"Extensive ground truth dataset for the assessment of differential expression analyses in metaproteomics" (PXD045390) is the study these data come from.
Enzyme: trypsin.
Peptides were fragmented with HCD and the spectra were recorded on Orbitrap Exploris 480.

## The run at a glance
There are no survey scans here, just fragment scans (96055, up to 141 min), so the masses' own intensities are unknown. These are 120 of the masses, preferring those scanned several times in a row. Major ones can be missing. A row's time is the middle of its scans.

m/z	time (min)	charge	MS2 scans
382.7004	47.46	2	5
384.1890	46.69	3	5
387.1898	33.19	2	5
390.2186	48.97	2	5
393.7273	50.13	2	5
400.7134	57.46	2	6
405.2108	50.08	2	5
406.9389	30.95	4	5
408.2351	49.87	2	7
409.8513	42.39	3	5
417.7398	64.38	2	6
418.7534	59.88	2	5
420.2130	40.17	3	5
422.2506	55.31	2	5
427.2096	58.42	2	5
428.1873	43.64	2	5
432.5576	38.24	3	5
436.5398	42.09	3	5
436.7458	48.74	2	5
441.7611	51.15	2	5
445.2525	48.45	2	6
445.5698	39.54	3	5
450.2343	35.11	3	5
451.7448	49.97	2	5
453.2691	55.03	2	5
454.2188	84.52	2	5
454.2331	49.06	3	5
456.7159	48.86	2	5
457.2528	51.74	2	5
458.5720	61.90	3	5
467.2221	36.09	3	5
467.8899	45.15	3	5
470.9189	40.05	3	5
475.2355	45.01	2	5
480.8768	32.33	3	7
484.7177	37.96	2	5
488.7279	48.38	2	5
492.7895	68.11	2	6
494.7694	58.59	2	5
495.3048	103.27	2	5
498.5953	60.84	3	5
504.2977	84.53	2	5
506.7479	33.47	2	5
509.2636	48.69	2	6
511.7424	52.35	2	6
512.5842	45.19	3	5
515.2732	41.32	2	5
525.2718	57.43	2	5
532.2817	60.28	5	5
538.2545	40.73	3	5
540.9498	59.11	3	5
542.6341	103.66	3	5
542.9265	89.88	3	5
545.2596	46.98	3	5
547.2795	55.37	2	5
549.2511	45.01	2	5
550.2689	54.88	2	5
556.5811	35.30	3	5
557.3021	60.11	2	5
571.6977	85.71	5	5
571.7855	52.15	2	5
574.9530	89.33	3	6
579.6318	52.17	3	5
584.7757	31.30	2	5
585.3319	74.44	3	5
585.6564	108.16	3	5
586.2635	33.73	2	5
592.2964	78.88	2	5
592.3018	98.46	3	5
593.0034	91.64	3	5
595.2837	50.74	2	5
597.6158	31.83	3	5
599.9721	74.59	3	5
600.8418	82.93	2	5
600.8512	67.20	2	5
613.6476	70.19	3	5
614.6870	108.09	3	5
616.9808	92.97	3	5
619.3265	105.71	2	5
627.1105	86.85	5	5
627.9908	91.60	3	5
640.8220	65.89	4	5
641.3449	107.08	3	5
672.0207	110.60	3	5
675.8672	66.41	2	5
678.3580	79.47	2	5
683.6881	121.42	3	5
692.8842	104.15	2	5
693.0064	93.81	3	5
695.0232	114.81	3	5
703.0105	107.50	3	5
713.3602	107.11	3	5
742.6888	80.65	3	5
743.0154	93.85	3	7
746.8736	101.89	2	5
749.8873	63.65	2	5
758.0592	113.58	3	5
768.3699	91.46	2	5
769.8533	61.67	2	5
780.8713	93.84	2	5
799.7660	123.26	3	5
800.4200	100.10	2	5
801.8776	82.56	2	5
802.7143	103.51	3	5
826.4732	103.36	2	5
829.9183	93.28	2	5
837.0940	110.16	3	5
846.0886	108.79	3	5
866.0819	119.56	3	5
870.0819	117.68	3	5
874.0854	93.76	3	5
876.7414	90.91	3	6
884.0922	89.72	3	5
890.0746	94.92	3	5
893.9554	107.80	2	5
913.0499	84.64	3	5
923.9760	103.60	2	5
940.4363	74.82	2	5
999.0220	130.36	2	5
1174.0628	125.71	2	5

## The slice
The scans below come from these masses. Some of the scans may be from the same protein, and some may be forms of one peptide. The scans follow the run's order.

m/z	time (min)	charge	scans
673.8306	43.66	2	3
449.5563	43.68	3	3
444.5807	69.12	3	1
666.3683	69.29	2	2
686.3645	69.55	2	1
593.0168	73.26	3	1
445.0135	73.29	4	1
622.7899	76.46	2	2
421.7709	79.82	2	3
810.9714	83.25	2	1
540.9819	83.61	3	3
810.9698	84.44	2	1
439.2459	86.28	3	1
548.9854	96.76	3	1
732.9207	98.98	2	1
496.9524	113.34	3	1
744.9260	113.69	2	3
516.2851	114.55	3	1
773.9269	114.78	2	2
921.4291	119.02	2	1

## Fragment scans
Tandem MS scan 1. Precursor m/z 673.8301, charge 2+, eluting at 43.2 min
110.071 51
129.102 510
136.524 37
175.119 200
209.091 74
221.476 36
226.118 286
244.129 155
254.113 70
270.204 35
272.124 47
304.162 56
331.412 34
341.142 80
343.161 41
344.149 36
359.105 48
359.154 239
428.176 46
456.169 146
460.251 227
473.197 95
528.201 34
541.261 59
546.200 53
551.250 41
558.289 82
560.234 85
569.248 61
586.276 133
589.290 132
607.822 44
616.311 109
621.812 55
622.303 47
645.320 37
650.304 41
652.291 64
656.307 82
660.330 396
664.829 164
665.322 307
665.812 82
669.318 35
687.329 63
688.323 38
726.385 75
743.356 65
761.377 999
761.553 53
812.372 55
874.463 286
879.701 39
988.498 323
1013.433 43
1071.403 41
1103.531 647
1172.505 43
Suggested sequence: DKDNLTAEGVER
Probability: 99%
Interpreted peaks:
110.071 51 ?
129.102 510 ?
136.524 37 ?
175.119 200 y1
209.091 74 ?
221.476 36 ?
226.118 286 b2-H2O
244.129 155 b2
254.113 70 ?
270.204 35 ?
272.124 47 ?
304.162 56 y2
331.412 34 ?
341.142 80 b3-H2O
343.161 41 internal-DNL
344.149 36 ?
359.105 48 ?
359.154 239 b3
428.176 46 ?
456.169 146 b4-NH3
460.251 227 y4
473.197 95 b4
528.201 34 ?
541.261 59 ?
546.200 53 ?
551.250 41 ?
558.289 82 a5
560.234 85 ?
569.248 61 b5-NH3
586.276 133 b5
589.290 132 y5
607.822 44 ?
616.311 109 y11^2
621.812 55 ?
622.303 47 ?
645.320 37 ?
650.304 41 ?
652.291 64 ?
656.307 82 ?
660.330 396 y6
664.829 164 precursor-H2O^2
665.322 307 precursor-NH3^2
665.812 82 ?
669.318 35 b6-H2O
687.329 63 b6
688.323 38 ?
726.385 75 ?
743.356 65 y7-H2O
761.377 999 y7
761.553 53 ?
812.372 55 ?
874.463 286 y8
879.701 39 ?
988.498 323 y9
1013.433 43 ?
1071.403 41 ?
1103.531 647 y10
1172.505 43 ?

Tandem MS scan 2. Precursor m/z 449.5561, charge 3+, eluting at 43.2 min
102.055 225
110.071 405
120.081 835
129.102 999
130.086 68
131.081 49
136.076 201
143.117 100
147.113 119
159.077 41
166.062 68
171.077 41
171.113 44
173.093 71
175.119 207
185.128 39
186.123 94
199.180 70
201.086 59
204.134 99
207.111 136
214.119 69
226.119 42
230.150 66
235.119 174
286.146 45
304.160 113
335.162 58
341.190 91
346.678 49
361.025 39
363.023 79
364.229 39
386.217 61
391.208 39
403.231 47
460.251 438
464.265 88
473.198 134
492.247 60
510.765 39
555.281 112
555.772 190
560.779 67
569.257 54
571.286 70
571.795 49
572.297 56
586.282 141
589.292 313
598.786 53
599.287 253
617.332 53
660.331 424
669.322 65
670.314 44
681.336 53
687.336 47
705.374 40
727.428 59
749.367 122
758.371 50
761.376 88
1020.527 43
Same neutral mass as scan 1, at another charge and at about the same time. The peaks in common include that scan's b5, b6, y1, y2, y4, y5, y6 and y7.
Suggested sequence: DKDNLTAEGVER
Probability: 99%
Interpreted peaks:
102.055 225 immonium E
110.071 405 ?
120.081 835 ?
129.102 999 ?
130.086 68 ?
131.081 49 ?
136.076 201 ?
143.117 100 ?
147.113 119 ?
159.077 41 ?
166.062 68 ?
171.077 41 b3-H2O^2
171.113 44 ?
173.093 71 ?
175.119 207 y1
185.128 39 ?
186.123 94 ?
199.180 70 ?
201.086 59 ?
204.134 99 ?
207.111 136 ?
214.119 69 ?
226.119 42 b2-H2O
230.150 66 ?
235.119 174 ?
286.146 45 y2-H2O
304.160 113 y2
335.162 58 b6-H2O^2
341.190 91 ?
346.678 49 ?
361.025 39 ?
363.023 79 ?
364.229 39 ?
386.217 61 ?
391.208 39 ?
403.231 47 y3
460.251 438 y4
464.265 88 ?
473.198 134 b4
492.247 60 ?
510.765 39 ?
555.281 112 ?
555.772 190 ?
560.779 67 ?
569.257 54 b5-NH3
571.286 70 y5-H2O
571.795 49 ?
572.297 56 ?
586.282 141 b5
589.292 313 y5
598.786 53 ?
599.287 253 ?
617.332 53 ?
660.331 424 y6
669.322 65 b6-H2O
670.314 44 ?
681.336 53 ?
687.336 47 b6
705.374 40 ?
727.428 59 ?
749.367 122 ?
758.371 50 b7
761.376 88 y7
1020.527 43 ?
Probably mixed in: TKPHVNVGTIGHVDHGK (4+, m/z 449.74): 147.11 [y1]; 204.13 [y2]; 230.15 [b2]; 341.19 [y3]; 464.27 [b4]; 749.37 [y7]; 1020.53 [y10]

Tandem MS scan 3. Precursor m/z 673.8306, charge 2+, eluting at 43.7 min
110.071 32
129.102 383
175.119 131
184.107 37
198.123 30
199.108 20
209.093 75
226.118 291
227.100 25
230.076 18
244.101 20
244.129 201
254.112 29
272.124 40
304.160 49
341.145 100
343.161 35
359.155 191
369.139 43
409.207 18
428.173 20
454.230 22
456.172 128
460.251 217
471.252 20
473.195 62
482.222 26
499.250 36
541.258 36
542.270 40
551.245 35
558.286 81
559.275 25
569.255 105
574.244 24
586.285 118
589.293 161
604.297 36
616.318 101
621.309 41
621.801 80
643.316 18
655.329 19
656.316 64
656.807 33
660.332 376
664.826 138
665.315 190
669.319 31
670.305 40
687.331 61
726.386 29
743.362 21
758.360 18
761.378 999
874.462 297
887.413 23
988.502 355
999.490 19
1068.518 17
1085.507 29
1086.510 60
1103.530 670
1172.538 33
Same neutral mass as scan 2, at another charge and at about the same time. Recurring here: scan 2's b6, b7, y1, y2, y4, y5, y6 and y7.
Suggested sequence: DKDNLTAEGVER
Probability: 99%
Interpreted peaks:
110.071 32 ?
129.102 383 ?
175.119 131 y1
184.107 37 ?
198.123 30 ?
199.108 20 ?
209.093 75 ?
226.118 291 b2-H2O
227.100 25 b2-NH3
230.076 18 internal-DN
244.101 20 ?
244.129 201 b2
254.112 29 ?
272.124 40 ?
304.160 49 y2
341.145 100 b3-H2O
343.161 35 internal-DNL
359.155 191 b3
369.139 43 ?
409.207 18 ?
428.173 20 ?
454.230 22 ?
456.172 128 b4-NH3
460.251 217 y4
471.252 20 internal-KDNL
473.195 62 b4
482.222 26 ?
499.250 36 ?
541.258 36 ?
542.270 40 ?
551.245 35 ?
558.286 81 a5
559.275 25 ?
569.255 105 b5-NH3
574.244 24 ?
586.285 118 b5
589.293 161 y5
604.297 36 ?
616.318 101 y11^2
621.309 41 ?
621.801 80 ?
643.316 18 ?
655.329 19 ?
656.316 64 ?
656.807 33 ?
660.332 376 y6
664.826 138 precursor-H2O^2
665.315 190 precursor-NH3^2
669.319 31 b6-H2O
670.305 40 b6-NH3
687.331 61 b6
726.386 29 ?
743.362 21 y7-H2O
758.360 18 b7
761.378 999 y7
874.462 297 y8
887.413 23 b8
988.502 355 y9
999.490 19 ?
1068.518 17 ?
1085.507 29 y10-H2O
1086.510 60 y10-NH3
1103.530 670 y10
1172.538 33 b11

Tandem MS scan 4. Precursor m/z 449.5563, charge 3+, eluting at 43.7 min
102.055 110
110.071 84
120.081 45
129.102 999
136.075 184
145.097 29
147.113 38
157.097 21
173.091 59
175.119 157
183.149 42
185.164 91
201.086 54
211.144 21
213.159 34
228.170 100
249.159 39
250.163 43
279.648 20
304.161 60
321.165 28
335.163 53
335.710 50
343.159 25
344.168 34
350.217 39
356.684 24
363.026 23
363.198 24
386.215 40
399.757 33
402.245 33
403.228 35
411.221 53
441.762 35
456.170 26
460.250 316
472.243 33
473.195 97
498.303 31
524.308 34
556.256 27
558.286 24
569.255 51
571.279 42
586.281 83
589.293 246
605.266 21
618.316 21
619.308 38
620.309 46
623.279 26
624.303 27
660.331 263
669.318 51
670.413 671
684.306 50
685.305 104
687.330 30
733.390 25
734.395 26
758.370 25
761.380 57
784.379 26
Same neutral mass as scan 3, at another charge and at about the same time. The peaks in common include that scan's b6, b7, y1, y2, y4, y5, y6 and y7.
Suggested sequence: DKDNLTAEGVER
Probability: 99%
Interpreted peaks:
102.055 110 immonium E
110.071 84 ?
120.081 45 ?
129.102 999 ?
136.075 184 ?
145.097 29 ?
147.113 38 ?
157.097 21 ?
173.091 59 ?
175.119 157 y1
183.149 42 ?
185.164 91 ?
201.086 54 ?
211.144 21 ?
213.159 34 ?
228.170 100 ?
249.159 39 ?
250.163 43 ?
279.648 20 ?
304.161 60 y2
321.165 28 ?
335.163 53 b6-H2O^2
335.710 50 ?
343.159 25 internal-DNL
344.168 34 b6^2
350.217 39 ?
356.684 24 ?
363.026 23 ?
363.198 24 ?
386.215 40 ?
399.757 33 ?
402.245 33 ?
403.228 35 y3
411.221 53 ?
441.762 35 ?
456.170 26 b4-NH3
460.250 316 y4
472.243 33 ?
473.195 97 b4
498.303 31 ?
524.308 34 ?
556.256 27 ?
558.286 24 a5
569.255 51 b5-NH3
571.279 42 y5-H2O
586.281 83 b5
589.293 246 y5
605.266 21 ?
618.316 21 ?
619.308 38 ?
620.309 46 ?
623.279 26 ?
624.303 27 ?
660.331 263 y6
669.318 51 b6-H2O
670.413 671 ?
684.306 50 ?
685.305 104 ?
687.330 30 b6
733.390 25 ?
734.395 26 ?
758.370 25 b7
761.380 57 y7
784.379 26 ?

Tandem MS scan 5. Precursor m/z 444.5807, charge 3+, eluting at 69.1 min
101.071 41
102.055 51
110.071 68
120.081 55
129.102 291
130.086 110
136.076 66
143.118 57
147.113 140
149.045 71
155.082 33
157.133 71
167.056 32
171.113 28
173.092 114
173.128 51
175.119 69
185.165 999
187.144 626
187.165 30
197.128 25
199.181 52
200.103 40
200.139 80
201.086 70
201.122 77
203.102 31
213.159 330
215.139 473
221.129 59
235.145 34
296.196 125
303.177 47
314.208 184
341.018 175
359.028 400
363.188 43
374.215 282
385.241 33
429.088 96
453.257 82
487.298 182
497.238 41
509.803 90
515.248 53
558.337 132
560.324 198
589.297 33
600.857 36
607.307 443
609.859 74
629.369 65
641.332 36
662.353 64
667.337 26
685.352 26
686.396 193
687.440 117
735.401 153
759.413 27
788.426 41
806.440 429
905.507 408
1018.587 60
Suggested sequence: TTSTAALGAALAQR
Probability: 90%
Interpreted peaks:
101.071 41 immonium Q
102.055 51 ?
110.071 68 ?
120.081 55 ?
129.102 291 ?
130.086 110 ?
136.076 66 ?
143.118 57 ?
147.113 140 ?
149.045 71 ?
155.082 33 ?
157.133 71 ?
167.056 32 ?
171.113 28 ?
173.092 114 ?
173.128 51 ?
175.119 69 y1
185.165 999 ?
187.144 626 ?
187.165 30 ?
197.128 25 ?
199.181 52 ?
200.103 40 ?
200.139 80 ?
201.086 70 ?
201.122 77 ?
203.102 31 b2
213.159 330 ?
215.139 473 ?
221.129 59 ?
235.145 34 ?
296.196 125 ?
303.177 47 y2
314.208 184 ?
341.018 175 ?
359.028 400 ?
363.188 43 ?
374.215 282 y3
385.241 33 ?
429.088 96 ?
453.257 82 ?
487.298 182 y4
497.238 41 ?
509.803 90 ?
515.248 53 b6-H2O
558.337 132 y5
560.324 198 ?
589.297 33 ?
600.857 36 ?
607.307 443 ?
609.859 74 ?
629.369 65 y6
641.332 36 ?
662.353 64 ?
667.337 26 ?
685.352 26 b8-H2O
686.396 193 y7
687.440 117 ?
735.401 153 ?
759.413 27 ?
788.426 41 ?
806.440 429 ?
905.507 408 ?
1018.587 60 ?
Probably mixed in: IVTLVAKPFSEK (3+, m/z 444.60): 147.11 [y1]; 213.16 [b2]; 314.21 [b3]; 363.19 [y3]; 607.31 [y5]; 735.40 [y6]; 806.44 [y7]; 905.51 [y8]; 1018.59 [y9]

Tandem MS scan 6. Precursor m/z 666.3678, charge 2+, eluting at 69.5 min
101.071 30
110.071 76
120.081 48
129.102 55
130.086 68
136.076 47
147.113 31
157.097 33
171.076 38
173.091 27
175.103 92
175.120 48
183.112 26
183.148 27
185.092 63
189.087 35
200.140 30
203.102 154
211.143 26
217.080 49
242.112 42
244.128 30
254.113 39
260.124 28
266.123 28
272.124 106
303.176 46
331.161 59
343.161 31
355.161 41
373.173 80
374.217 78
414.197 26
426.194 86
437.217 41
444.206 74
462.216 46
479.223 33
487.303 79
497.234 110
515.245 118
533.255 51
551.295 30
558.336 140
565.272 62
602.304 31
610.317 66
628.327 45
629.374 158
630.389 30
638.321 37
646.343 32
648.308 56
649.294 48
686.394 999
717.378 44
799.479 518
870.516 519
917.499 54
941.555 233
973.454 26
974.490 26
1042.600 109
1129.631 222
The same neutral mass as scan 5, at another charge and at about the same time. Recurring here: scan 5's b2, y1, y2, y3, y4, y5, y6 and y7.
Suggested sequence: TTSTAALGAALAQR
Probability: 99%
Interpreted peaks:
101.071 30 immonium Q
110.071 76 ?
120.081 48 ?
129.102 55 ?
130.086 68 ?
136.076 47 ?
147.113 31 ?
157.097 33 ?
171.076 38 internal-TS-H2O
173.091 27 internal-TA
175.103 92 ?
175.120 48 y1
183.112 26 ?
183.148 27 ?
185.092 63 b2-H2O
189.087 35 internal-TS
200.140 30 ?
203.102 154 b2
211.143 26 ?
217.080 49 ?
242.112 42 internal-STA-H2O
244.128 30 internal-TAA
254.113 39 ?
260.124 28 internal-STA
266.123 28 ?
272.124 106 b3-H2O
303.176 46 y2
331.161 59 internal-STAA
343.161 31 ?
355.161 41 ?
373.173 80 b4-H2O
374.217 78 y3
414.197 26 ?
426.194 86 ?
437.217 41 ?
444.206 74 b5-H2O
462.216 46 b5
479.223 33 ?
487.303 79 y4
497.234 110 ?
515.245 118 b6-H2O
533.255 51 b6
551.295 30 ?
558.336 140 y5
565.272 62 ?
602.304 31 ?
610.317 66 ?
628.327 45 b7-H2O
629.374 158 y6
630.389 30 ?
638.321 37 ?
646.343 32 b7
648.308 56 ?
649.294 48 ?
686.394 999 y7
717.378 44 ?
799.479 518 y8
870.516 519 y9
917.499 54 ?
941.555 233 y10
973.454 26 ?
974.490 26 ?
1042.600 109 y11
1129.631 222 y12

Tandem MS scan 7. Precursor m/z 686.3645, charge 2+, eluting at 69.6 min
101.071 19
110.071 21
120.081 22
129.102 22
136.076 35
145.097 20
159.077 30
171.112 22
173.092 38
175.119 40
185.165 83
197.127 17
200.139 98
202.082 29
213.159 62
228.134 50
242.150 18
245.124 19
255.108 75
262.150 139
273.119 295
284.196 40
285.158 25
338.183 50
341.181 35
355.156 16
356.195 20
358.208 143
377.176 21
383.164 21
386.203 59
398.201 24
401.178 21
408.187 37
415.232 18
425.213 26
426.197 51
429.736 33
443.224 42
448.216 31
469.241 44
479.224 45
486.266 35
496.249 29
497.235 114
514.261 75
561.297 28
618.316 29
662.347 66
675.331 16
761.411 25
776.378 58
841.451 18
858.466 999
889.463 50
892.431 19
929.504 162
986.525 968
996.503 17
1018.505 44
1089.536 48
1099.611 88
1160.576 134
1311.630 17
Suggested sequence: ASNIGAPVTLADSR
Probability: 99%
Interpreted peaks:
101.071 19 ?
110.071 21 ?
120.081 22 ?
129.102 22 ?
136.076 35 ?
145.097 20 ?
159.077 30 b2
171.112 22 internal-IG
173.092 38 ?
175.119 40 y1
185.165 83 ?
197.127 17 internal-PV
200.139 98 internal-NI-CO
202.082 29 internal-SN
213.159 62 ?
228.134 50 internal-NI
242.150 18 internal-IGA
245.124 19 a3
255.108 75 b3-H2O
262.150 139 y2
273.119 295 b3
284.196 40 ?
285.158 25 ?
338.183 50 ?
341.181 35 ?
355.156 16 ?
356.195 20 internal-NIGA
358.208 143 a4
377.176 21 y3
383.164 21 ?
386.203 59 b4
398.201 24 ?
401.178 21 ?
408.187 37 ?
415.232 18 a5
425.213 26 b5-H2O
426.197 51 b5-NH3
429.736 33 y8^2
443.224 42 b5
448.216 31 y4
469.241 44 ?
479.224 45 ?
486.266 35 a6
496.249 29 b6-H2O
497.235 114 b6-NH3
514.261 75 b6
561.297 28 y5
618.316 29 ?
662.347 66 y6
675.331 16 ?
761.411 25 y7
776.378 58 ?
841.451 18 ?
858.466 999 y8
889.463 50 ?
892.431 19 ?
929.504 162 y9
986.525 968 y10
996.503 17 ?
1018.505 44 ?
1089.536 48 ?
1099.611 88 y11
1160.576 134 ?
1311.630 17 ?
Probably mixed in: IVAAEITDNGEIK (2+, m/z 686.87): 213.16 [b2]; 284.20 [b3]; 675.33 [y6]; 776.38 [y7]; 889.46 [y8]; 1018.51 [y9]; 1089.54 [y10]; 1160.58 [y11]

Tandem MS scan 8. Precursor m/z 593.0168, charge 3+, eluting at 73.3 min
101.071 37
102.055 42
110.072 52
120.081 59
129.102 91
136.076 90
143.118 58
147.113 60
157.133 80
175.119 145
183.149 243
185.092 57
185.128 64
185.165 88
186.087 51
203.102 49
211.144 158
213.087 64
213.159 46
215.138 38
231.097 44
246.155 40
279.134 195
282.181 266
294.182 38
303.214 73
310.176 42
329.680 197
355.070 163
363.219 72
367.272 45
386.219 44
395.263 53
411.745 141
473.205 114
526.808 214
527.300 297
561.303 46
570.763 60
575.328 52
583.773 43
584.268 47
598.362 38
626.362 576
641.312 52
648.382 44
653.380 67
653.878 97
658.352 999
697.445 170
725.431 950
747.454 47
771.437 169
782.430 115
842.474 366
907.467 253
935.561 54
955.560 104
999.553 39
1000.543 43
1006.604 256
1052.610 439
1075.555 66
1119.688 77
Suggested sequence: RLAGEVVPIAIPEEKR
Probability: 99%
Interpreted peaks:
101.071 37 ?
102.055 42 immonium E
110.072 52 ?
120.081 59 ?
129.102 91 ?
136.076 90 ?
143.118 58 ?
147.113 60 ?
157.133 80 internal-LA-CO
175.119 145 y1
183.149 243 internal-PI-CO
185.092 57 ?
185.128 64 internal-LA
185.165 88 ?
186.087 51 ?
203.102 49 ?
211.144 158 internal-PI
213.087 64 ?
213.159 46 ?
215.138 38 ?
231.097 44 ?
246.155 40 ?
279.134 195 ?
282.181 266 internal-PIA
294.182 38 ?
303.214 73 y2
310.176 42 ?
329.680 197 y5^2
355.070 163 ?
363.219 72 b7^2
367.272 45 ?
386.219 44 y6^2
395.263 53 internal-PIAI
411.745 141 b8^2
473.205 114 ?
526.808 214 y9^2
527.300 297 ?
561.303 46 y4
570.763 60 ?
575.328 52 ?
583.773 43 ?
584.268 47 ?
598.362 38 ?
626.362 576 b6
641.312 52 ?
648.382 44 ?
653.380 67 ?
653.878 97 ?
658.352 999 y5
697.445 170 ?
725.431 950 b7
747.454 47 ?
771.437 169 y6
782.430 115 ?
842.474 366 y7
907.467 253 ?
935.561 54 b9
955.560 104 y8
999.553 39 ?
1000.543 43 ?
1006.604 256 b10
1052.610 439 y9
1075.555 66 ?
1119.688 77 b11

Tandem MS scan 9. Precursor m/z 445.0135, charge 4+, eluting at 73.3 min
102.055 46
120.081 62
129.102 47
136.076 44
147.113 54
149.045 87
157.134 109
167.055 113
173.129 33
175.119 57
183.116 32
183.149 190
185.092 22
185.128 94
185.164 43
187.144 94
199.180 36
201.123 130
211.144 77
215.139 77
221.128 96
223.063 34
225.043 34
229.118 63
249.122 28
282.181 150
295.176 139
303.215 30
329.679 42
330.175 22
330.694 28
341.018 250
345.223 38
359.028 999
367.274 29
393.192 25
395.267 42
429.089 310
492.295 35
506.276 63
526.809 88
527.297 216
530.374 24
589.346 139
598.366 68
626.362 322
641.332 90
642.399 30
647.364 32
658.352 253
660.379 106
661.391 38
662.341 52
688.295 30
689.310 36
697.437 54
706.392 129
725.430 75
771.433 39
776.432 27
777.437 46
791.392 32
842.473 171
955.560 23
The same neutral mass as scan 8, at another charge and at about the same time. Shared peaks include that scan's y1, y2, y5, y5^2, y6, y7, y8 and y9^2.
Suggested sequence: RLAGEVVPIAIPEEKR
Probability: 99%
Interpreted peaks:
102.055 46 immonium E
120.081 62 ?
129.102 47 ?
136.076 44 ?
147.113 54 ?
149.045 87 ?
157.134 109 ?
167.055 113 ?
173.129 33 ?
175.119 57 y1
183.116 32 ?
183.149 190 ?
185.092 22 ?
185.128 94 ?
185.164 43 ?
187.144 94 ?
199.180 36 ?
201.123 130 ?
211.144 77 ?
215.139 77 ?
221.128 96 ?
223.063 34 ?
225.043 34 ?
229.118 63 ?
249.122 28 ?
282.181 150 internal-PIA
295.176 139 ?
303.215 30 y2
329.679 42 y5^2
330.175 22 ?
330.694 28 ?
341.018 250 ?
345.223 38 ?
359.028 999 ?
367.274 29 ?
393.192 25 ?
395.267 42 internal-PIAI
429.089 310 ?
492.295 35 ?
506.276 63 ?
526.809 88 y9^2
527.297 216 b5
530.374 24 ?
589.346 139 ?
598.366 68 a6
626.362 322 b6
641.332 90 y5-NH3
642.399 30 ?
647.364 32 ?
658.352 253 y5
660.379 106 ?
661.391 38 ?
662.341 52 ?
688.295 30 ?
689.310 36 ?
697.437 54 a7
706.392 129 ?
725.430 75 b7
771.433 39 y6
776.432 27 ?
777.437 46 ?
791.392 32 ?
842.473 171 y7
955.560 23 y8

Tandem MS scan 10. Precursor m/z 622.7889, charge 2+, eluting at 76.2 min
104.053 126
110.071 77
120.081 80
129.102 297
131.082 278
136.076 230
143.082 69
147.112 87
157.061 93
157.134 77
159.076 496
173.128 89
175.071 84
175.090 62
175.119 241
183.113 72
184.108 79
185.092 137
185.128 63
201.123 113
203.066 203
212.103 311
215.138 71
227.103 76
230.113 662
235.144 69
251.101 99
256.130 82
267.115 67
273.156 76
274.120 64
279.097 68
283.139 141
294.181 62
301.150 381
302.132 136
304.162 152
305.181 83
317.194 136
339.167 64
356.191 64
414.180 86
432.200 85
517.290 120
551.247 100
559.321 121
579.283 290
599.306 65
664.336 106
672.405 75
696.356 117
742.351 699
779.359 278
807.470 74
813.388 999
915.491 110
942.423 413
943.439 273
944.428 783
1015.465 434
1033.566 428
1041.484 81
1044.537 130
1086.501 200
Suggested sequence: SAAAMAYFDAAR
Probability: 99%
Interpreted peaks:
104.053 126 immonium M
110.071 77 ?
120.081 80 immonium F
129.102 297 ?
131.082 278 a2
136.076 230 immonium Y
143.082 69 internal-AA
147.112 87 ?
157.061 93 ?
157.134 77 ?
159.076 496 b2
173.128 89 ?
175.071 84 ?
175.090 62 ?
175.119 241 y1
183.113 72 ?
184.108 79 ?
185.092 137 ?
185.128 63 ?
201.123 113 ?
203.066 203 ?
212.103 311 b3-H2O
215.138 71 ?
227.103 76 ?
230.113 662 b3
235.144 69 ?
251.101 99 ?
256.130 82 ?
267.115 67 ?
273.156 76 a4
274.120 64 internal-AAM
279.097 68 ?
283.139 141 b4-H2O
294.181 62 ?
301.150 381 b4
302.132 136 ?
304.162 152 ?
305.181 83 ?
317.194 136 y3
339.167 64 ?
356.191 64 ?
414.180 86 b5-H2O
432.200 85 ?
517.290 120 ?
551.247 100 ?
559.321 121 ?
579.283 290 y5
599.306 65 ?
664.336 106 ?
672.405 75 ?
696.356 117 ?
742.351 699 y6
779.359 278 ?
807.470 74 ?
813.388 999 y7
915.491 110 ?
942.423 413 ?
943.439 273 ?
944.428 783 y8
1015.465 434 y9
1033.566 428 ?
1041.484 81 ?
1044.537 130 ?
1086.501 200 y10
Probably mixed in: SDVYDLDMTGK (2+, m/z 622.28): 147.11 [y1]; 203.07 [b2]; 302.13 [b3]; 305.18 [y3]; 551.25 [y5]; 664.34 [y6]; 779.36 [y7]; 942.42 [y8]; 1041.48 [y9]

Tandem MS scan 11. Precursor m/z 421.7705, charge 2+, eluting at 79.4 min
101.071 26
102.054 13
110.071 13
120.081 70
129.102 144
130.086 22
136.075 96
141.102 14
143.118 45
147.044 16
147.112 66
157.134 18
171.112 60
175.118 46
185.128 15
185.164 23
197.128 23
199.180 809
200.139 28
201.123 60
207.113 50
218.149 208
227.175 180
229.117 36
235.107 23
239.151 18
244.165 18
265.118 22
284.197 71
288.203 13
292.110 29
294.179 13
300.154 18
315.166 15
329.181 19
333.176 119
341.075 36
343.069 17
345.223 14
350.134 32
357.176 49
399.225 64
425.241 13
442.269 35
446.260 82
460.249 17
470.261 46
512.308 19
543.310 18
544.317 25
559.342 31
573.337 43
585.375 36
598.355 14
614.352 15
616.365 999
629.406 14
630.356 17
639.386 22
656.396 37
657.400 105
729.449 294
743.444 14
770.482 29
Suggested sequence: IIGLLDAK
Probability: 99%
Interpreted peaks:
101.071 26 ?
102.054 13 ?
110.071 13 ?
120.081 70 ?
129.102 144 y1-H2O
130.086 22 y1-NH3
136.075 96 ?
141.102 14 ?
143.118 45 internal-IG-CO
147.044 16 ?
147.112 66 y1
157.134 18 ?
171.112 60 internal-IG
175.118 46 ?
185.128 15 ?
185.164 23 ?
197.128 23 ?
199.180 809 a2
200.139 28 y2-H2O
201.123 60 y2-NH3
207.113 50 ?
218.149 208 y2
227.175 180 b2
229.117 36 internal-LD
235.107 23 ?
239.151 18 ?
244.165 18 ?
265.118 22 ?
284.197 71 b3
288.203 13 ?
292.110 29 ?
294.179 13 ?
300.154 18 internal-LDA
315.166 15 y3-H2O
329.181 19 ?
333.176 119 y3
341.075 36 ?
343.069 17 ?
345.223 14 ?
350.134 32 ?
357.176 49 ?
399.225 64 internal-GLLD
425.241 13 ?
442.269 35 ?
446.260 82 y4
460.249 17 ?
470.261 46 ?
512.308 19 ?
543.310 18 ?
544.317 25 ?
559.342 31 y5
573.337 43 ?
585.375 36 ?
598.355 14 y6-H2O
614.352 15 ?
616.365 999 y6
629.406 14 ?
630.356 17 ?
639.386 22 ?
656.396 37 ?
657.400 105 ?
729.449 294 y7
743.444 14 ?
770.482 29 ?

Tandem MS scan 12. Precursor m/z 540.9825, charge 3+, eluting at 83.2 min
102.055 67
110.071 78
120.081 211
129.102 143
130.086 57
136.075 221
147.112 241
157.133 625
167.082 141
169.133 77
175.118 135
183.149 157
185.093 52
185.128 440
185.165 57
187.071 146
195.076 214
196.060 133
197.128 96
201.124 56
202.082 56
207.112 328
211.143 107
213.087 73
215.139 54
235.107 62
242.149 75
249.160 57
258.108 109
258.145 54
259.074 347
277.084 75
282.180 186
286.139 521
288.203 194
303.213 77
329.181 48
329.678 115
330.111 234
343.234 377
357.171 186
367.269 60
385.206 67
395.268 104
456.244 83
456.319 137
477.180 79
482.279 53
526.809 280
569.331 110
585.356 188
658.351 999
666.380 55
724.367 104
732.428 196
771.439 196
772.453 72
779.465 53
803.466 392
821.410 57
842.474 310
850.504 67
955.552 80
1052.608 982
Compared with scan 9, the neutral mass is about 156.10 Da lighter. Shared peaks include scan 9's y1, y2, y5, y5^2, y6, y7, y8 and y9^2. Shifted by that mass: that scan's b7 to 569.33 (b6 here).
Suggested sequence: LAGEVVPIAIPEEKR
Probability: 99%
Interpreted peaks:
102.055 67 immonium E
110.071 78 ?
120.081 211 ?
129.102 143 ?
130.086 57 ?
136.075 221 ?
147.112 241 ?
157.133 625 a2
167.082 141 ?
169.133 77 internal-VP-CO
175.118 135 y1
183.149 157 internal-PI-CO
185.093 52 ?
185.128 440 b2
185.165 57 ?
187.071 146 internal-GE
195.076 214 ?
196.060 133 ?
197.128 96 internal-VP
201.124 56 ?
202.082 56 ?
207.112 328 ?
211.143 107 internal-PI
213.087 73 ?
215.139 54 ?
235.107 62 ?
242.149 75 b3
249.160 57 ?
258.108 109 internal-AGE
258.145 54 internal-EK
259.074 347 ?
277.084 75 ?
282.180 186 internal-PIA
286.139 521 internal-GEV
288.203 194 ?
303.213 77 y2
329.181 48 ?
329.678 115 y5^2
330.111 234 ?
343.234 377 ?
357.171 186 ?
367.269 60 ?
385.206 67 internal-GEVV
395.268 104 ?
456.244 83 ?
456.319 137 ?
477.180 79 ?
482.279 53 ?
526.809 280 y9^2
569.331 110 b6
585.356 188 ?
658.351 999 y5
666.380 55 b7
724.367 104 ?
732.428 196 ?
771.439 196 y6
772.453 72 ?
779.465 53 b8
803.466 392 ?
821.410 57 ?
842.474 310 y7
850.504 67 b9
955.552 80 y8
1052.608 982 y9
Probably mixed in: EM[Oxidation]AFELPVK (2+, m/z 540.28): 147.11 [y1]; 277.08 [b2]; 343.23 [y3]; 456.32 [y4]; 585.36 [y5]; 732.43 [y6]; 803.47 [y7]

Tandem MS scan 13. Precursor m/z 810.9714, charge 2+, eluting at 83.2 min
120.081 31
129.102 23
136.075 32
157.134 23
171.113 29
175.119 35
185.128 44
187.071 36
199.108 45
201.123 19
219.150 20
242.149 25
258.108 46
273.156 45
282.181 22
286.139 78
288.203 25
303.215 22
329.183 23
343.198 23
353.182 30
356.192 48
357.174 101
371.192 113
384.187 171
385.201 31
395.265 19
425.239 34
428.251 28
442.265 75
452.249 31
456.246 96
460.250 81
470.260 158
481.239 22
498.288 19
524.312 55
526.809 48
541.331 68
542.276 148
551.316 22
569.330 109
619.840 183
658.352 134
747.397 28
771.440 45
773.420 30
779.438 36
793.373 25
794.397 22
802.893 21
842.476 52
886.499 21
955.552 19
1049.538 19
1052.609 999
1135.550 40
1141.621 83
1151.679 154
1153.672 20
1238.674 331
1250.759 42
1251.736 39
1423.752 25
The same neutral mass as scan 12, at another charge and at about the same time. The peaks in common include scan 12's y1, y2, y5, y6, y7, y8, y9 and y9^2.
Suggested sequence: LAGEVVPIAIPEEKR
Probability: 99%
Interpreted peaks:
120.081 31 ?
129.102 23 ?
136.075 32 ?
157.134 23 a2
171.113 29 ?
175.119 35 y1
185.128 44 b2
187.071 36 internal-GE
199.108 45 ?
201.123 19 ?
219.150 20 ?
242.149 25 b3
258.108 46 internal-AGE
273.156 45 ?
282.181 22 internal-PIA
286.139 78 internal-GEV
288.203 25 ?
303.215 22 y2
329.183 23 ?
343.198 23 a4
353.182 30 b4-H2O
356.192 48 ?
357.174 101 internal-AGEV
371.192 113 b4
384.187 171 ?
385.201 31 ?
395.265 19 internal-PIAI
425.239 34 internal-EVVP
428.251 28 ?
442.265 75 a5
452.249 31 b5-H2O
456.246 96 ?
460.250 81 ?
470.260 158 b5
481.239 22 ?
498.288 19 ?
524.312 55 ?
526.809 48 y9^2
541.331 68 a6
542.276 148 ?
551.316 22 b6-H2O
569.330 109 b6
619.840 183 ?
658.352 134 y5
747.397 28 ?
771.440 45 y6
773.420 30 ?
779.438 36 ?
793.373 25 ?
794.397 22 ?
802.893 21 ?
842.476 52 y7
886.499 21 ?
955.552 19 y8
1049.538 19 ?
1052.609 999 y9
1135.550 40 ?
1141.621 83 ?
1151.679 154 y10
1153.672 20 ?
1238.674 331 ?
1250.759 42 y11
1251.736 39 ?
1423.752 25 ?

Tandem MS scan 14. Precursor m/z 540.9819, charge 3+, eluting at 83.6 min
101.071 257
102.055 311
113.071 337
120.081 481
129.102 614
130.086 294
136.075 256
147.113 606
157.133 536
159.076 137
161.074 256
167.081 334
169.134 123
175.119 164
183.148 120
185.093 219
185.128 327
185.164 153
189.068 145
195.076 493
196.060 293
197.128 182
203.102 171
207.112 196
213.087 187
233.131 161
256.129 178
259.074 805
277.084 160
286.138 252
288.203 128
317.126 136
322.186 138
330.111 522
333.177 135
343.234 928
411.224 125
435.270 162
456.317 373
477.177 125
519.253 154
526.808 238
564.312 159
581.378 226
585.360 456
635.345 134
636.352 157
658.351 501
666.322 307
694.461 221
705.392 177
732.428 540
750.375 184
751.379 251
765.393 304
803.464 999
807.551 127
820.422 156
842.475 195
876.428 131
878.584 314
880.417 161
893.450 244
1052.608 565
Same precursor as scan 12 and at about the same time. The peaks in common include that scan's b2, y1, y5, y7, y9 and y9^2.
Suggested sequence: LAGEVVPIAIPEEKR
Probability: 90%
Interpreted peaks:
101.071 257 ?
102.055 311 immonium E
113.071 337 ?
120.081 481 ?
129.102 614 ?
130.086 294 ?
136.075 256 ?
147.113 606 ?
157.133 536 a2
159.076 137 ?
161.074 256 ?
167.081 334 ?
169.134 123 ?
175.119 164 y1
183.148 120 ?
185.093 219 ?
185.128 327 b2
185.164 153 ?
189.068 145 ?
195.076 493 ?
196.060 293 ?
197.128 182 ?
203.102 171 ?
207.112 196 ?
213.087 187 ?
233.131 161 ?
256.129 178 ?
259.074 805 ?
277.084 160 ?
286.138 252 ?
288.203 128 ?
317.126 136 ?
322.186 138 ?
330.111 522 ?
333.177 135 ?
343.234 928 ?
411.224 125 ?
435.270 162 ?
456.317 373 ?
477.177 125 ?
519.253 154 ?
526.808 238 y9^2
564.312 159 ?
581.378 226 ?
585.360 456 ?
635.345 134 ?
636.352 157 ?
658.351 501 y5
666.322 307 ?
694.461 221 ?
705.392 177 ?
732.428 540 ?
750.375 184 ?
751.379 251 ?
765.393 304 ?
803.464 999 ?
807.551 127 ?
820.422 156 ?
842.475 195 y7
876.428 131 ?
878.584 314 ?
880.417 161 ?
893.450 244 ?
1052.608 565 y9
Probably mixed in: EM[Oxidation]AFELPVK (2+, m/z 540.28): 147.11 [y1]; 277.08 [b2]; 343.23 [y3]; 456.32 [y4]; 585.36 [y5]; 732.43 [y6]; 803.46 [y7]

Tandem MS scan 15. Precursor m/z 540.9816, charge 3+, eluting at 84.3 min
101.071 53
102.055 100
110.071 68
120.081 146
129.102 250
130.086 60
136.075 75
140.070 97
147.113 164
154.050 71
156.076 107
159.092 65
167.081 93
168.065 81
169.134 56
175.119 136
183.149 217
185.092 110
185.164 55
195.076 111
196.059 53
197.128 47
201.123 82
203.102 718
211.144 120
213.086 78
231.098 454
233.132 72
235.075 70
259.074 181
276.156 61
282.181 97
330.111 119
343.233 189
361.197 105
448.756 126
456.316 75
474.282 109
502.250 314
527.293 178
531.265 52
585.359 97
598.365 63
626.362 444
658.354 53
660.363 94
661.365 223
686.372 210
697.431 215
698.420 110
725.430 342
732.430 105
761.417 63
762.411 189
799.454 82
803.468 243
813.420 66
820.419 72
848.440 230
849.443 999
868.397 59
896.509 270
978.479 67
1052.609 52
Compared with scan 9, this peptide measures about 156.10 Da lighter. Recurring here: that scan's b5, b6 and b7. Moved by the same mass, divided by the ion's charge: scan 9's y2 to 147.11 (y1 here), y5 to 502.25 (y4 here), y7 to 686.37 (y6 here), y8 to 799.45 (y7 here), y9^2 to 448.76 (y8^2 here).
Suggested sequence: RLAGEVVPIAIPEEK
Probability: 99%
Interpreted peaks:
101.071 53 ?
102.055 100 immonium E
110.071 68 ?
120.081 146 ?
129.102 250 y1-H2O
130.086 60 y1-NH3
136.075 75 ?
140.070 97 ?
147.113 164 y1
154.050 71 ?
156.076 107 ?
159.092 65 ?
167.081 93 ?
168.065 81 ?
169.134 56 ?
175.119 136 ?
183.149 217 ?
185.092 110 ?
185.164 55 ?
195.076 111 ?
196.059 53 ?
197.128 47 ?
201.123 82 ?
203.102 718 y3^2
211.144 120 ?
213.086 78 ?
231.098 454 ?
233.132 72 ?
235.075 70 ?
259.074 181 ?
276.156 61 y2
282.181 97 internal-PIA
330.111 119 ?
343.233 189 ?
361.197 105 ?
448.756 126 y8^2
456.316 75 ?
474.282 109 ?
502.250 314 y4
527.293 178 b5
531.265 52 ?
585.359 97 ?
598.365 63 a6
626.362 444 b6
658.354 53 ?
660.363 94 ?
661.365 223 ?
686.372 210 y6
697.431 215 a7
698.420 110 ?
725.430 342 b7
732.430 105 ?
761.417 63 ?
762.411 189 ?
799.454 82 y7
803.468 243 ?
813.420 66 ?
820.419 72 ?
848.440 230 ?
849.443 999 ?
868.397 59 ?
896.509 270 y8
978.479 67 ?
1052.609 52 ?

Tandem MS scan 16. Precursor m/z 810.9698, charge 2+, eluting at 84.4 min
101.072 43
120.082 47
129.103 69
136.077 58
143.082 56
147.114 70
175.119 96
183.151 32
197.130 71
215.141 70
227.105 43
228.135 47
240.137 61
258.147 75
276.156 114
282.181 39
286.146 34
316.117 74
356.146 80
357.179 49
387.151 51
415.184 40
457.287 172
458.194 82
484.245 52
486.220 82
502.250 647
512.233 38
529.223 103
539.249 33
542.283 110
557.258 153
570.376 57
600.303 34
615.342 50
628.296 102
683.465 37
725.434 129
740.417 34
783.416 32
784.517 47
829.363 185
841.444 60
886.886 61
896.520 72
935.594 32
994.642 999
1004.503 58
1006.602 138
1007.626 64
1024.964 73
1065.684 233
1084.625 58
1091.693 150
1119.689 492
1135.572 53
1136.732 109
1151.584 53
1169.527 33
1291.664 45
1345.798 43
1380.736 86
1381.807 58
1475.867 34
The same neutral mass as scan 15, in a different charge state and at about the same time. Recurring here: scan 15's b7, y1, y2, y4 and y8.
Suggested sequence: RLAGEVVPIAIPEEK
Probability: 90%
Interpreted peaks:
101.072 43 ?
120.082 47 ?
129.103 69 y1-H2O
136.077 58 ?
143.082 56 ?
147.114 70 y1
175.119 96 ?
183.151 32 ?
197.130 71 ?
215.141 70 ?
227.105 43 ?
228.135 47 ?
240.137 61 ?
258.147 75 y2-H2O
276.156 114 y2
282.181 39 internal-PIA
286.146 34 ?
316.117 74 ?
356.146 80 internal-PEE
357.179 49 internal-AGEV
387.151 51 ?
415.184 40 ?
457.287 172 ?
458.194 82 ?
484.245 52 y4-H2O
486.220 82 ?
502.250 647 y4
512.233 38 ?
529.223 103 ?
539.249 33 ?
542.283 110 ?
557.258 153 ?
570.376 57 ?
600.303 34 ?
615.342 50 y5
628.296 102 ?
683.465 37 ?
725.434 129 b7
740.417 34 ?
783.416 32 ?
784.517 47 ?
829.363 185 ?
841.444 60 ?
886.886 61 ?
896.520 72 y8
935.594 32 ?
994.642 999 ?
1004.503 58 ?
1006.602 138 b10
1007.626 64 ?
1024.964 73 ?
1065.684 233 ?
1084.625 58 ?
1091.693 150 a11
1119.689 492 b11
1135.572 53 ?
1136.732 109 ?
1151.584 53 ?
1169.527 33 ?
1291.664 45 ?
1345.798 43 b13
1380.736 86 ?
1381.807 58 ?
1475.867 34 ?

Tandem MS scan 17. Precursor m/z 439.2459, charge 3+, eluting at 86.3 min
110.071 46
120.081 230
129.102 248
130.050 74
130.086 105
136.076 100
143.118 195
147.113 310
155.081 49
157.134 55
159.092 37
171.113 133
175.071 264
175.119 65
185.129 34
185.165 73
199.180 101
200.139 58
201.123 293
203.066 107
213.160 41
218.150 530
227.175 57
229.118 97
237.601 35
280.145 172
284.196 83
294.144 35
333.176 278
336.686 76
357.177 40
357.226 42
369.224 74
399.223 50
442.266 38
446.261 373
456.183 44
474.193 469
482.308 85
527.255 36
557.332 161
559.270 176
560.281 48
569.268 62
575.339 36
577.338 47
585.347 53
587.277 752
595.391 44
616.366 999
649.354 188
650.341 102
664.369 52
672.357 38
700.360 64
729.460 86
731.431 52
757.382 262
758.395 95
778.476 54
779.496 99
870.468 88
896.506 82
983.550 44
Relative to scan 11, this peptide measures about 473.19 Da heavier. Recurring here: that scan's y1, y2, y3, y4 and y6. Shifted by that mass: that scan's b2 to 700.36 (b6 here), b3 to 757.38 (b7 here).
Suggested sequence: DSDRIIGLLDAK
Probability: 99%
Interpreted peaks:
110.071 46 ?
120.081 230 ?
129.102 248 y1-H2O
130.050 74 ?
130.086 105 y1-NH3
136.076 100 ?
143.118 195 internal-IG-CO
147.113 310 y1
155.081 49 ?
157.134 55 ?
159.092 37 ?
171.113 133 internal-IG
175.071 264 a2
175.119 65 ?
185.129 34 ?
185.165 73 ?
199.180 101 internal-II-CO
200.139 58 y2-H2O
201.123 293 y2-NH3
203.066 107 b2
213.160 41 ?
218.150 530 y2
227.175 57 internal-II
229.118 97 internal-LD
237.601 35 b4^2
280.145 172 ?
284.196 83 internal-IIG
294.144 35 b5^2
333.176 278 y3
336.686 76 ?
357.177 40 ?
357.226 42 ?
369.224 74 ?
399.223 50 internal-GLLD
442.266 38 ?
446.261 373 y4
456.183 44 b4-H2O
474.193 469 b4
482.308 85 ?
527.255 36 ?
557.332 161 y10^2
559.270 176 ?
560.281 48 ?
569.268 62 b5-H2O
575.339 36 ?
577.338 47 ?
585.347 53 ?
587.277 752 b5
595.391 44 ?
616.366 999 y6
649.354 188 ?
650.341 102 ?
664.369 52 ?
672.357 38 ?
700.360 64 b6
729.460 86 ?
731.431 52 ?
757.382 262 b7
758.395 95 ?
778.476 54 ?
779.496 99 ?
870.468 88 b8
896.506 82 ?
983.550 44 b9

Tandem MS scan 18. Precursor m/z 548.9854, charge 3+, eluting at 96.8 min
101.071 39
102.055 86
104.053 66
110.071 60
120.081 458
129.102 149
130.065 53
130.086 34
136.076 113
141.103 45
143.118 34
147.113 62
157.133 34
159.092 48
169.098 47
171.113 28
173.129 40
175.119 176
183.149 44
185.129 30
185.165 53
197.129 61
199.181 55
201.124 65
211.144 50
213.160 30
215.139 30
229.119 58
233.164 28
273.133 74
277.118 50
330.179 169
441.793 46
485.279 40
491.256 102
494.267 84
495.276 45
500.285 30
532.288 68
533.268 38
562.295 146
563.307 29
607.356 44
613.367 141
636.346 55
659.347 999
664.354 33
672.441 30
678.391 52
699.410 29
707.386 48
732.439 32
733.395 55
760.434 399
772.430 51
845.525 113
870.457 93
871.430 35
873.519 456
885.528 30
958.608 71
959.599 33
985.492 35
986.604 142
Suggested sequence: RLETLFLLPASQTR
Probability: 99%
Interpreted peaks:
101.071 39 immonium Q
102.055 86 immonium E
104.053 66 ?
110.071 60 ?
120.081 458 immonium F
129.102 149 ?
130.065 53 ?
130.086 34 ?
136.076 113 ?
141.103 45 internal-PA-CO
143.118 34 ?
147.113 62 ?
157.133 34 ?
159.092 48 ?
169.098 47 internal-PA
171.113 28 ?
173.129 40 ?
175.119 176 y1
183.149 44 internal-LP-CO
185.129 30 ?
185.165 53 ?
197.129 61 internal-TL-H2O
199.181 55 ?
201.124 65 ?
211.144 50 internal-LP
213.160 30 ?
215.139 30 internal-TL
229.119 58 ?
233.164 28 ?
273.133 74 ?
277.118 50 ?
330.179 169 y6^2
441.793 46 ?
485.279 40 ?
491.256 102 y4
494.267 84 ?
495.276 45 ?
500.285 30 b4
532.288 68 ?
533.268 38 ?
562.295 146 y5
563.307 29 ?
607.356 44 ?
613.367 141 b5
636.346 55 ?
659.347 999 y6
664.354 33 ?
672.441 30 ?
678.391 52 ?
699.410 29 ?
707.386 48 ?
732.439 32 a6
733.395 55 ?
760.434 399 b6
772.430 51 y7
845.525 113 a7
870.457 93 ?
871.430 35 ?
873.519 456 b7
885.528 30 ?
958.608 71 a8
959.599 33 ?
985.492 35 ?
986.604 142 b8

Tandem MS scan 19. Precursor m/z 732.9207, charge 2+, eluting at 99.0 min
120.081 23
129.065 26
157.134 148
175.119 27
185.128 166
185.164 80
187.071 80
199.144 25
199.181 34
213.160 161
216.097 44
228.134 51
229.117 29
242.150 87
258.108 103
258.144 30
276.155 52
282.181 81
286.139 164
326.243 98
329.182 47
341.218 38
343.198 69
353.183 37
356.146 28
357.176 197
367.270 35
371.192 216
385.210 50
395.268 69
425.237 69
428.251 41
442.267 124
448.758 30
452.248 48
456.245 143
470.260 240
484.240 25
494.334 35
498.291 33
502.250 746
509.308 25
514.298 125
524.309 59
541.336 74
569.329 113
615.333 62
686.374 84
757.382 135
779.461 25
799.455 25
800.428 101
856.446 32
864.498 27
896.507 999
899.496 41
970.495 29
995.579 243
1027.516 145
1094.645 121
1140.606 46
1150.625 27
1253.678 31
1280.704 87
Compared with scan 15, the neutral mass is about 156.10 Da lighter. The peaks in common include that scan's y2, y4, y6, y7, y8 and y8^2. Moved by the same mass: that scan's b5 to 371.19 (b4 here), b6 to 470.26 (b5 here), b7 to 569.33 (b6 here).
Suggested sequence: LAGEVVPIAIPEEK
Probability: 99%
Interpreted peaks:
120.081 23 ?
129.065 26 internal-AG
157.134 148 a2
175.119 27 ?
185.128 166 b2
185.164 80 ?
187.071 80 internal-GE
199.144 25 internal-VV
199.181 34 ?
213.160 161 ?
216.097 44 ?
228.134 51 ?
229.117 29 internal-EV
242.150 87 b3
258.108 103 internal-AGE
258.144 30 y2-H2O
276.155 52 y2
282.181 81 internal-PIA
286.139 164 internal-GEV
326.243 98 ?
329.182 47 ?
341.218 38 ?
343.198 69 a4
353.183 37 b4-H2O
356.146 28 internal-PEE
357.176 197 internal-AGEV
367.270 35 ?
371.192 216 b4
385.210 50 internal-GEVV
395.268 69 internal-PIAI
425.237 69 internal-EVVP
428.251 41 ?
442.267 124 a5
448.758 30 y8^2
452.248 48 b5-H2O
456.245 143 ?
470.260 240 b5
484.240 25 y4-H2O
494.334 35 ?
498.291 33 y9^2
502.250 746 y4
509.308 25 ?
514.298 125 ?
524.309 59 ?
541.336 74 a6
569.329 113 b6
615.333 62 y5
686.374 84 y6
757.382 135 ?
779.461 25 b8
799.455 25 y7
800.428 101 ?
856.446 32 ?
864.498 27 ?
896.507 999 y8
899.496 41 ?
970.495 29 ?
995.579 243 y9
1027.516 145 ?
1094.645 121 y10
1140.606 46 ?
1150.625 27 ?
1253.678 31 ?
1280.704 87 y12
Probably mixed in: VILIGNVGADPEIR (2+, m/z 733.42): 175.12 [y1]; 213.16 [b2]; 326.24 [b3]; 514.30 [y4]; 757.38 [y7]; 856.45 [y8]; 970.50 [y9]; 1027.52 [y10]; 1140.61 [y11]; 1253.68 [y12]

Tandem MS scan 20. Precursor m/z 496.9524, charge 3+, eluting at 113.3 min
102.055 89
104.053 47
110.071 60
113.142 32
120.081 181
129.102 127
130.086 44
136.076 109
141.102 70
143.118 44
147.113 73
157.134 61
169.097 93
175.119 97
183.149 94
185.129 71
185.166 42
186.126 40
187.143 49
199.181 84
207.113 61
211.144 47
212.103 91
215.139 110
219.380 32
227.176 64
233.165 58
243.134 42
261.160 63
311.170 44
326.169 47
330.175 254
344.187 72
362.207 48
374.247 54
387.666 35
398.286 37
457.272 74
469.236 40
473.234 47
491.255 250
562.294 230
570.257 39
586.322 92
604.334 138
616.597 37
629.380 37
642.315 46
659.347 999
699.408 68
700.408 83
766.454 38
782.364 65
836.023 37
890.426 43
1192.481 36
Against scan 18, the neutral mass is about 156.10 Da lighter. Recurring here: that scan's y1, y4, y5, y6 and y6^2. Shifted by that mass: scan 18's b5 to 457.27 (b4 here), b6 to 604.33 (b5 here).
Suggested sequence: LETLFLLPASQTR
Probability: 99%
Interpreted peaks:
102.055 89 immonium E
104.053 47 ?
110.071 60 ?
113.142 32 ?
120.081 181 immonium F
129.102 127 ?
130.086 44 ?
136.076 109 ?
141.102 70 internal-PA-CO
143.118 44 ?
147.113 73 ?
157.134 61 ?
169.097 93 internal-PA
175.119 97 y1
183.149 94 internal-LP-CO
185.129 71 ?
185.166 42 ?
186.126 40 ?
187.143 49 ?
199.181 84 internal-LL-CO
207.113 61 ?
211.144 47 internal-LP
212.103 91 ?
215.139 110 a2
219.380 32 ?
227.176 64 internal-LL
233.165 58 internal-LF-CO
243.134 42 b2
261.160 63 internal-LF
311.170 44 ?
326.169 47 b3-H2O
330.175 254 y6^2
344.187 72 ?
362.207 48 internal-TLF
374.247 54 internal-LFL
387.666 35 ?
398.286 37 ?
457.272 74 b4
469.236 40 ?
473.234 47 ?
491.255 250 y4
562.294 230 y5
570.257 39 ?
586.322 92 b5-H2O
604.334 138 b5
616.597 37 ?
629.380 37 ?
642.315 46 y6-NH3
659.347 999 y6
699.408 68 b6-H2O
700.408 83 ?
766.454 38 ?
782.364 65 ?
836.023 37 ?
890.426 43 ?
1192.481 36 ?

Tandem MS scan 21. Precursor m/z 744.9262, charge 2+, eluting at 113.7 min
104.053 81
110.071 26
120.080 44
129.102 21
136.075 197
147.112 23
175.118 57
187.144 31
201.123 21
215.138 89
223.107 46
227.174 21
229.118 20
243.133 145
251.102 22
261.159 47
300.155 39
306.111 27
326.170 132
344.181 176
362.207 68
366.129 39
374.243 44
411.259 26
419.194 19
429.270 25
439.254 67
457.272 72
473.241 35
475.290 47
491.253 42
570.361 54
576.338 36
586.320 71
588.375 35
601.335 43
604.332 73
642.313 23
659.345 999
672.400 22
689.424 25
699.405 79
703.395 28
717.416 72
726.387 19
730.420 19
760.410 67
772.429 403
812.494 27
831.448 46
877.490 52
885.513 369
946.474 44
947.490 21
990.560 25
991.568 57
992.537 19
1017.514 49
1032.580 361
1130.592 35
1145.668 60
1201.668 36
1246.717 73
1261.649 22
Same neutral mass as scan 20, at another charge and at about the same time. Shared peaks include scan 20's b2, b5, y1, y4 and y6.
Suggested sequence: LETLFLLPASQTR
Probability: 99%
Interpreted peaks:
104.053 81 ?
110.071 26 ?
120.080 44 immonium F
129.102 21 ?
136.075 197 ?
147.112 23 ?
175.118 57 y1
187.144 31 ?
201.123 21 ?
215.138 89 a2
223.107 46 ?
227.174 21 internal-LL
229.118 20 ?
243.133 145 b2
251.102 22 ?
261.159 47 internal-LF
300.155 39 ?
306.111 27 ?
326.170 132 b3-H2O
344.181 176 b3
362.207 68 internal-TLF
366.129 39 ?
374.243 44 internal-LFL
411.259 26 ?
419.194 19 ?
429.270 25 ?
439.254 67 b4-H2O
457.272 72 ?
473.241 35 y4-H2O
475.290 47 internal-TLFL
491.253 42 y4
570.361 54 ?
576.338 36 a5
586.320 71 b5-H2O
588.375 35 ?
601.335 43 ?
604.332 73 b5
642.313 23 y6-NH3
659.345 999 y6
672.400 22 ?
689.424 25 a6
699.405 79 b6-H2O
703.395 28 ?
717.416 72 b6
726.387 19 ?
730.420 19 ?
760.410 67 ?
772.429 403 y7
812.494 27 b7-H2O
831.448 46 ?
877.490 52 ?
885.513 369 y8
946.474 44 ?
947.490 21 ?
990.560 25 ?
991.568 57 ?
992.537 19 ?
1017.514 49 ?
1032.580 361 y9
1130.592 35 ?
1145.668 60 y10
1201.668 36 ?
1246.717 73 y11
1261.649 22 ?
Probably mixed in: YSDVQLEHMLADAGGMQLVR (3+, m/z 745.03): 251.10 [b2]; 366.13 [b3]; 703.40 [y6]; 760.41 [y7]; 831.45 [y8]; 946.47 [y9]; 1017.51 [y10]; 1130.59 [y11]

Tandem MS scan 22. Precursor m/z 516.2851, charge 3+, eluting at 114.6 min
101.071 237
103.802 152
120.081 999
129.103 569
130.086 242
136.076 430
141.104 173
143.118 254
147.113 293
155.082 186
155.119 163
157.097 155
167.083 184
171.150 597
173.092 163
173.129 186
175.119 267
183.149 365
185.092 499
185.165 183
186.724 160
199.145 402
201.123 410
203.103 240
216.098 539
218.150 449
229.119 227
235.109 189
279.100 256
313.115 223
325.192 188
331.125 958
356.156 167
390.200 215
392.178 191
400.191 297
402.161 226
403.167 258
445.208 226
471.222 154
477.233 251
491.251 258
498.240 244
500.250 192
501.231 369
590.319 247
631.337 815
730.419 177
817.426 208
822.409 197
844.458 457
Suggested sequence: VVYDLINVIQGDAK
Probability: 99%
Interpreted peaks:
101.071 237 immonium Q
103.802 152 ?
120.081 999 ?
129.103 569 y1-H2O
130.086 242 y1-NH3
136.076 430 immonium Y
141.104 173 ?
143.118 254 ?
147.113 293 y1
155.082 186 ?
155.119 163 ?
157.097 155 ?
167.083 184 ?
171.150 597 a2
173.092 163 ?
173.129 186 ?
175.119 267 ?
183.149 365 ?
185.092 499 ?
185.165 183 ?
186.724 160 ?
199.145 402 b2
201.123 410 y2-NH3
203.103 240 ?
216.098 539 ?
218.150 449 y2
229.119 227 ?
235.109 189 ?
279.100 256 ?
313.115 223 ?
325.192 188 ?
331.125 958 ?
356.156 167 ?
390.200 215 y4
392.178 191 ?
400.191 297 ?
402.161 226 ?
403.167 258 ?
445.208 226 ?
471.222 154 ?
477.233 251 b4
491.251 258 internal-VYDL
498.240 244 ?
500.250 192 y5-H2O
501.231 369 y5-NH3
590.319 247 b5
631.337 815 y6
730.419 177 y7
817.426 208 ?
822.409 197 ?
844.458 457 y8

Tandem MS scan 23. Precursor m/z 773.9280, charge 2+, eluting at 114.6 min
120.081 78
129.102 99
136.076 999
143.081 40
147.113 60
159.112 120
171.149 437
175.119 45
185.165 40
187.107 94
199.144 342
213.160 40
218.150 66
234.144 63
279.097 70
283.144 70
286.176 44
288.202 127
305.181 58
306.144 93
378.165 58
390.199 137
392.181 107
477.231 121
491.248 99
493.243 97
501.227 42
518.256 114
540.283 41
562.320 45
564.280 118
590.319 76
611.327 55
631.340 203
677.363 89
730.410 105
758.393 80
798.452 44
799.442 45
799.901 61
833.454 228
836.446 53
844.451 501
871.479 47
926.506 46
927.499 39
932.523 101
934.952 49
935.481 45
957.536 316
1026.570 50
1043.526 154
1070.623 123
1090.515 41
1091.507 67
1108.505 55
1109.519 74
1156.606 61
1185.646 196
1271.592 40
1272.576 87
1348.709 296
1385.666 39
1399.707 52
The same neutral mass as scan 22, in a different charge state and at about the same time. The peaks in common include that scan's b4, b5, y1, y2, y4, y6, y7 and y8.
Suggested sequence: VVYDLINVIQGDAK
Probability: 99%
Interpreted peaks:
120.081 78 ?
129.102 99 y1-H2O
136.076 999 immonium Y
143.081 40 ?
147.113 60 y1
159.112 120 ?
171.149 437 a2
175.119 45 ?
185.165 40 internal-VI-CO
187.107 94 ?
199.144 342 b2
213.160 40 internal-VI
218.150 66 y2
234.144 63 ?
279.097 70 internal-YD
283.144 70 ?
286.176 44 ?
288.202 127 ?
305.181 58 ?
306.144 93 ?
378.165 58 internal-VYD
390.199 137 y4
392.181 107 internal-YDL
477.231 121 b4
491.248 99 internal-VYDL
493.243 97 ?
501.227 42 y5-NH3
518.256 114 y5
540.283 41 ?
562.320 45 a5
564.280 118 ?
590.319 76 b5
611.327 55 ?
631.340 203 y6
677.363 89 ?
730.410 105 y7
758.393 80 ?
798.452 44 ?
799.442 45 ?
799.901 61 ?
833.454 228 ?
836.446 53 ?
844.451 501 y8
871.479 47 ?
926.506 46 ?
927.499 39 ?
932.523 101 ?
934.952 49 ?
935.481 45 ?
957.536 316 y9
1026.570 50 ?
1043.526 154 ?
1070.623 123 y10
1090.515 41 ?
1091.507 67 ?
1108.505 55 ?
1109.519 74 ?
1156.606 61 ?
1185.646 196 y11
1271.592 40 ?
1272.576 87 ?
1348.709 296 y12
1385.666 39 ?
1399.707 52 ?
Probably mixed in: SVVYKEEEGSYLVGVLAGMASK (3+, m/z 772.73): 187.11 [b2]; 234.14 [y2]; 286.18 [b3]; 305.18 [y3]; 493.24 [y5]; 564.28 [y6]; 677.36 [y7]; 833.45 [y9]; 932.52 [y10]

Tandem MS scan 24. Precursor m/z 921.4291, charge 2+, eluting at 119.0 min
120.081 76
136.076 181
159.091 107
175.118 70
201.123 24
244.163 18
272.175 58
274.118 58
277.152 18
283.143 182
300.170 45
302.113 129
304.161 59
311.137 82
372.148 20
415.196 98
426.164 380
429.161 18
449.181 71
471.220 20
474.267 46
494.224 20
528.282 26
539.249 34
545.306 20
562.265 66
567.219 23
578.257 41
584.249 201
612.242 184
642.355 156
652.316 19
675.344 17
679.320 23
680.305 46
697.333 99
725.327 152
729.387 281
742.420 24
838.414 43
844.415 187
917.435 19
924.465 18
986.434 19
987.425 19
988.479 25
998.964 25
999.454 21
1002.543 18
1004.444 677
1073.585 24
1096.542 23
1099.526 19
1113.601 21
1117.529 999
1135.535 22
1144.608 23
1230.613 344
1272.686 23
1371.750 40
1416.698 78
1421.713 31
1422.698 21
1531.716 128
Suggested sequence: YFDWIIC[Carbamidomethyl]DSPAGIER
Probability: 99%
Interpreted peaks:
120.081 76 immonium F
136.076 181 immonium Y
159.091 107 immonium W
175.118 70 y1
201.123 24 ?
244.163 18 ?
272.175 58 internal-WI-CO
274.118 58 internal-DW-CO
277.152 18 ?
283.143 182 a2
300.170 45 internal-WI
302.113 129 internal-DW
304.161 59 y2
311.137 82 b2
372.148 20 ?
415.196 98 internal-DWI
426.164 380 b3
429.161 18 ?
449.181 71 internal-FDW
471.220 20 ?
474.267 46 y4
494.224 20 ?
528.282 26 y5-NH3
539.249 34 ?
545.306 20 y5
562.265 66 internal-FDWI
567.219 23 ?
578.257 41 ?
584.249 201 a4
612.242 184 b4
642.355 156 y6
652.316 19 ?
675.344 17 ?
679.320 23 ?
680.305 46 ?
697.333 99 a5
725.327 152 b5
729.387 281 y7
742.420 24 ?
838.414 43 b6
844.415 187 y8
917.435 19 ?
924.465 18 ?
986.434 19 y9-H2O
987.425 19 y9-NH3
988.479 25 ?
998.964 25 ?
999.454 21 ?
1002.543 18 ?
1004.444 677 y9
1073.585 24 ?
1096.542 23 ?
1099.526 19 y10-H2O
1113.601 21 ?
1117.529 999 y10
1135.535 22 ?
1144.608 23 ?
1230.613 344 y11
1272.686 23 ?
1371.750 40 ?
1416.698 78 y12
1421.713 31 ?
1422.698 21 ?
1531.716 128 y13

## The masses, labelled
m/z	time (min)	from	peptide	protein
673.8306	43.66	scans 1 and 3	DKDNLTAEGVER	minD
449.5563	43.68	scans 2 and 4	DKDNLTAEGVER	minD
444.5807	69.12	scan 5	TTSTAALGAALAQR	minD
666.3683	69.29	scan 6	TTSTAALGAALAQR	minD
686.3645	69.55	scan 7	ASNIGAPVTLADSR	minD
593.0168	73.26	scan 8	RLAGEVVPIAIPEEKR	minD
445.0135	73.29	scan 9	RLAGEVVPIAIPEEKR	minD
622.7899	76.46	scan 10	SAAAMAYFDAAR	minD
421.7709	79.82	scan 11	IIGLLDAK	minD
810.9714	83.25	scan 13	LAGEVVPIAIPEEKR	minD
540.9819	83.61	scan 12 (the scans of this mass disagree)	LAGEVVPIAIPEEKR	minD
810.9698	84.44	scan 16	RLAGEVVPIAIPEEK	minD
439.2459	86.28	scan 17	DSDRIIGLLDAK	minD
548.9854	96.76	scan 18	RLETLFLLPASQTR	minD
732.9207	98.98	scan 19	LAGEVVPIAIPEEK	minD
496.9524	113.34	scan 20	LETLFLLPASQTR	minD
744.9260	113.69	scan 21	LETLFLLPASQTR	minD
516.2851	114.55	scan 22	VVYDLINVIQGDAK	minD
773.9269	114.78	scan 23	VVYDLINVIQGDAK	minD
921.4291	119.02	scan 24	YFDWIIC[Carbamidomethyl]DSPAGIER	minD

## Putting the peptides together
- Scans 1, 2, 3, 4, 5, 6, 7, 8, 9, 10, 11, 12, 13, 14, 15, 16, 17, 18, 19, 20, 21, 22, 23 and 24: 14 peptides of Septum site-determining protein MinD (minD, Q1M5J1, Rhizobium johnstonii). These scans cover residues 18-31, 57-70, 80-105, 113-127, 152-163 and 219-260 of its 272 residues.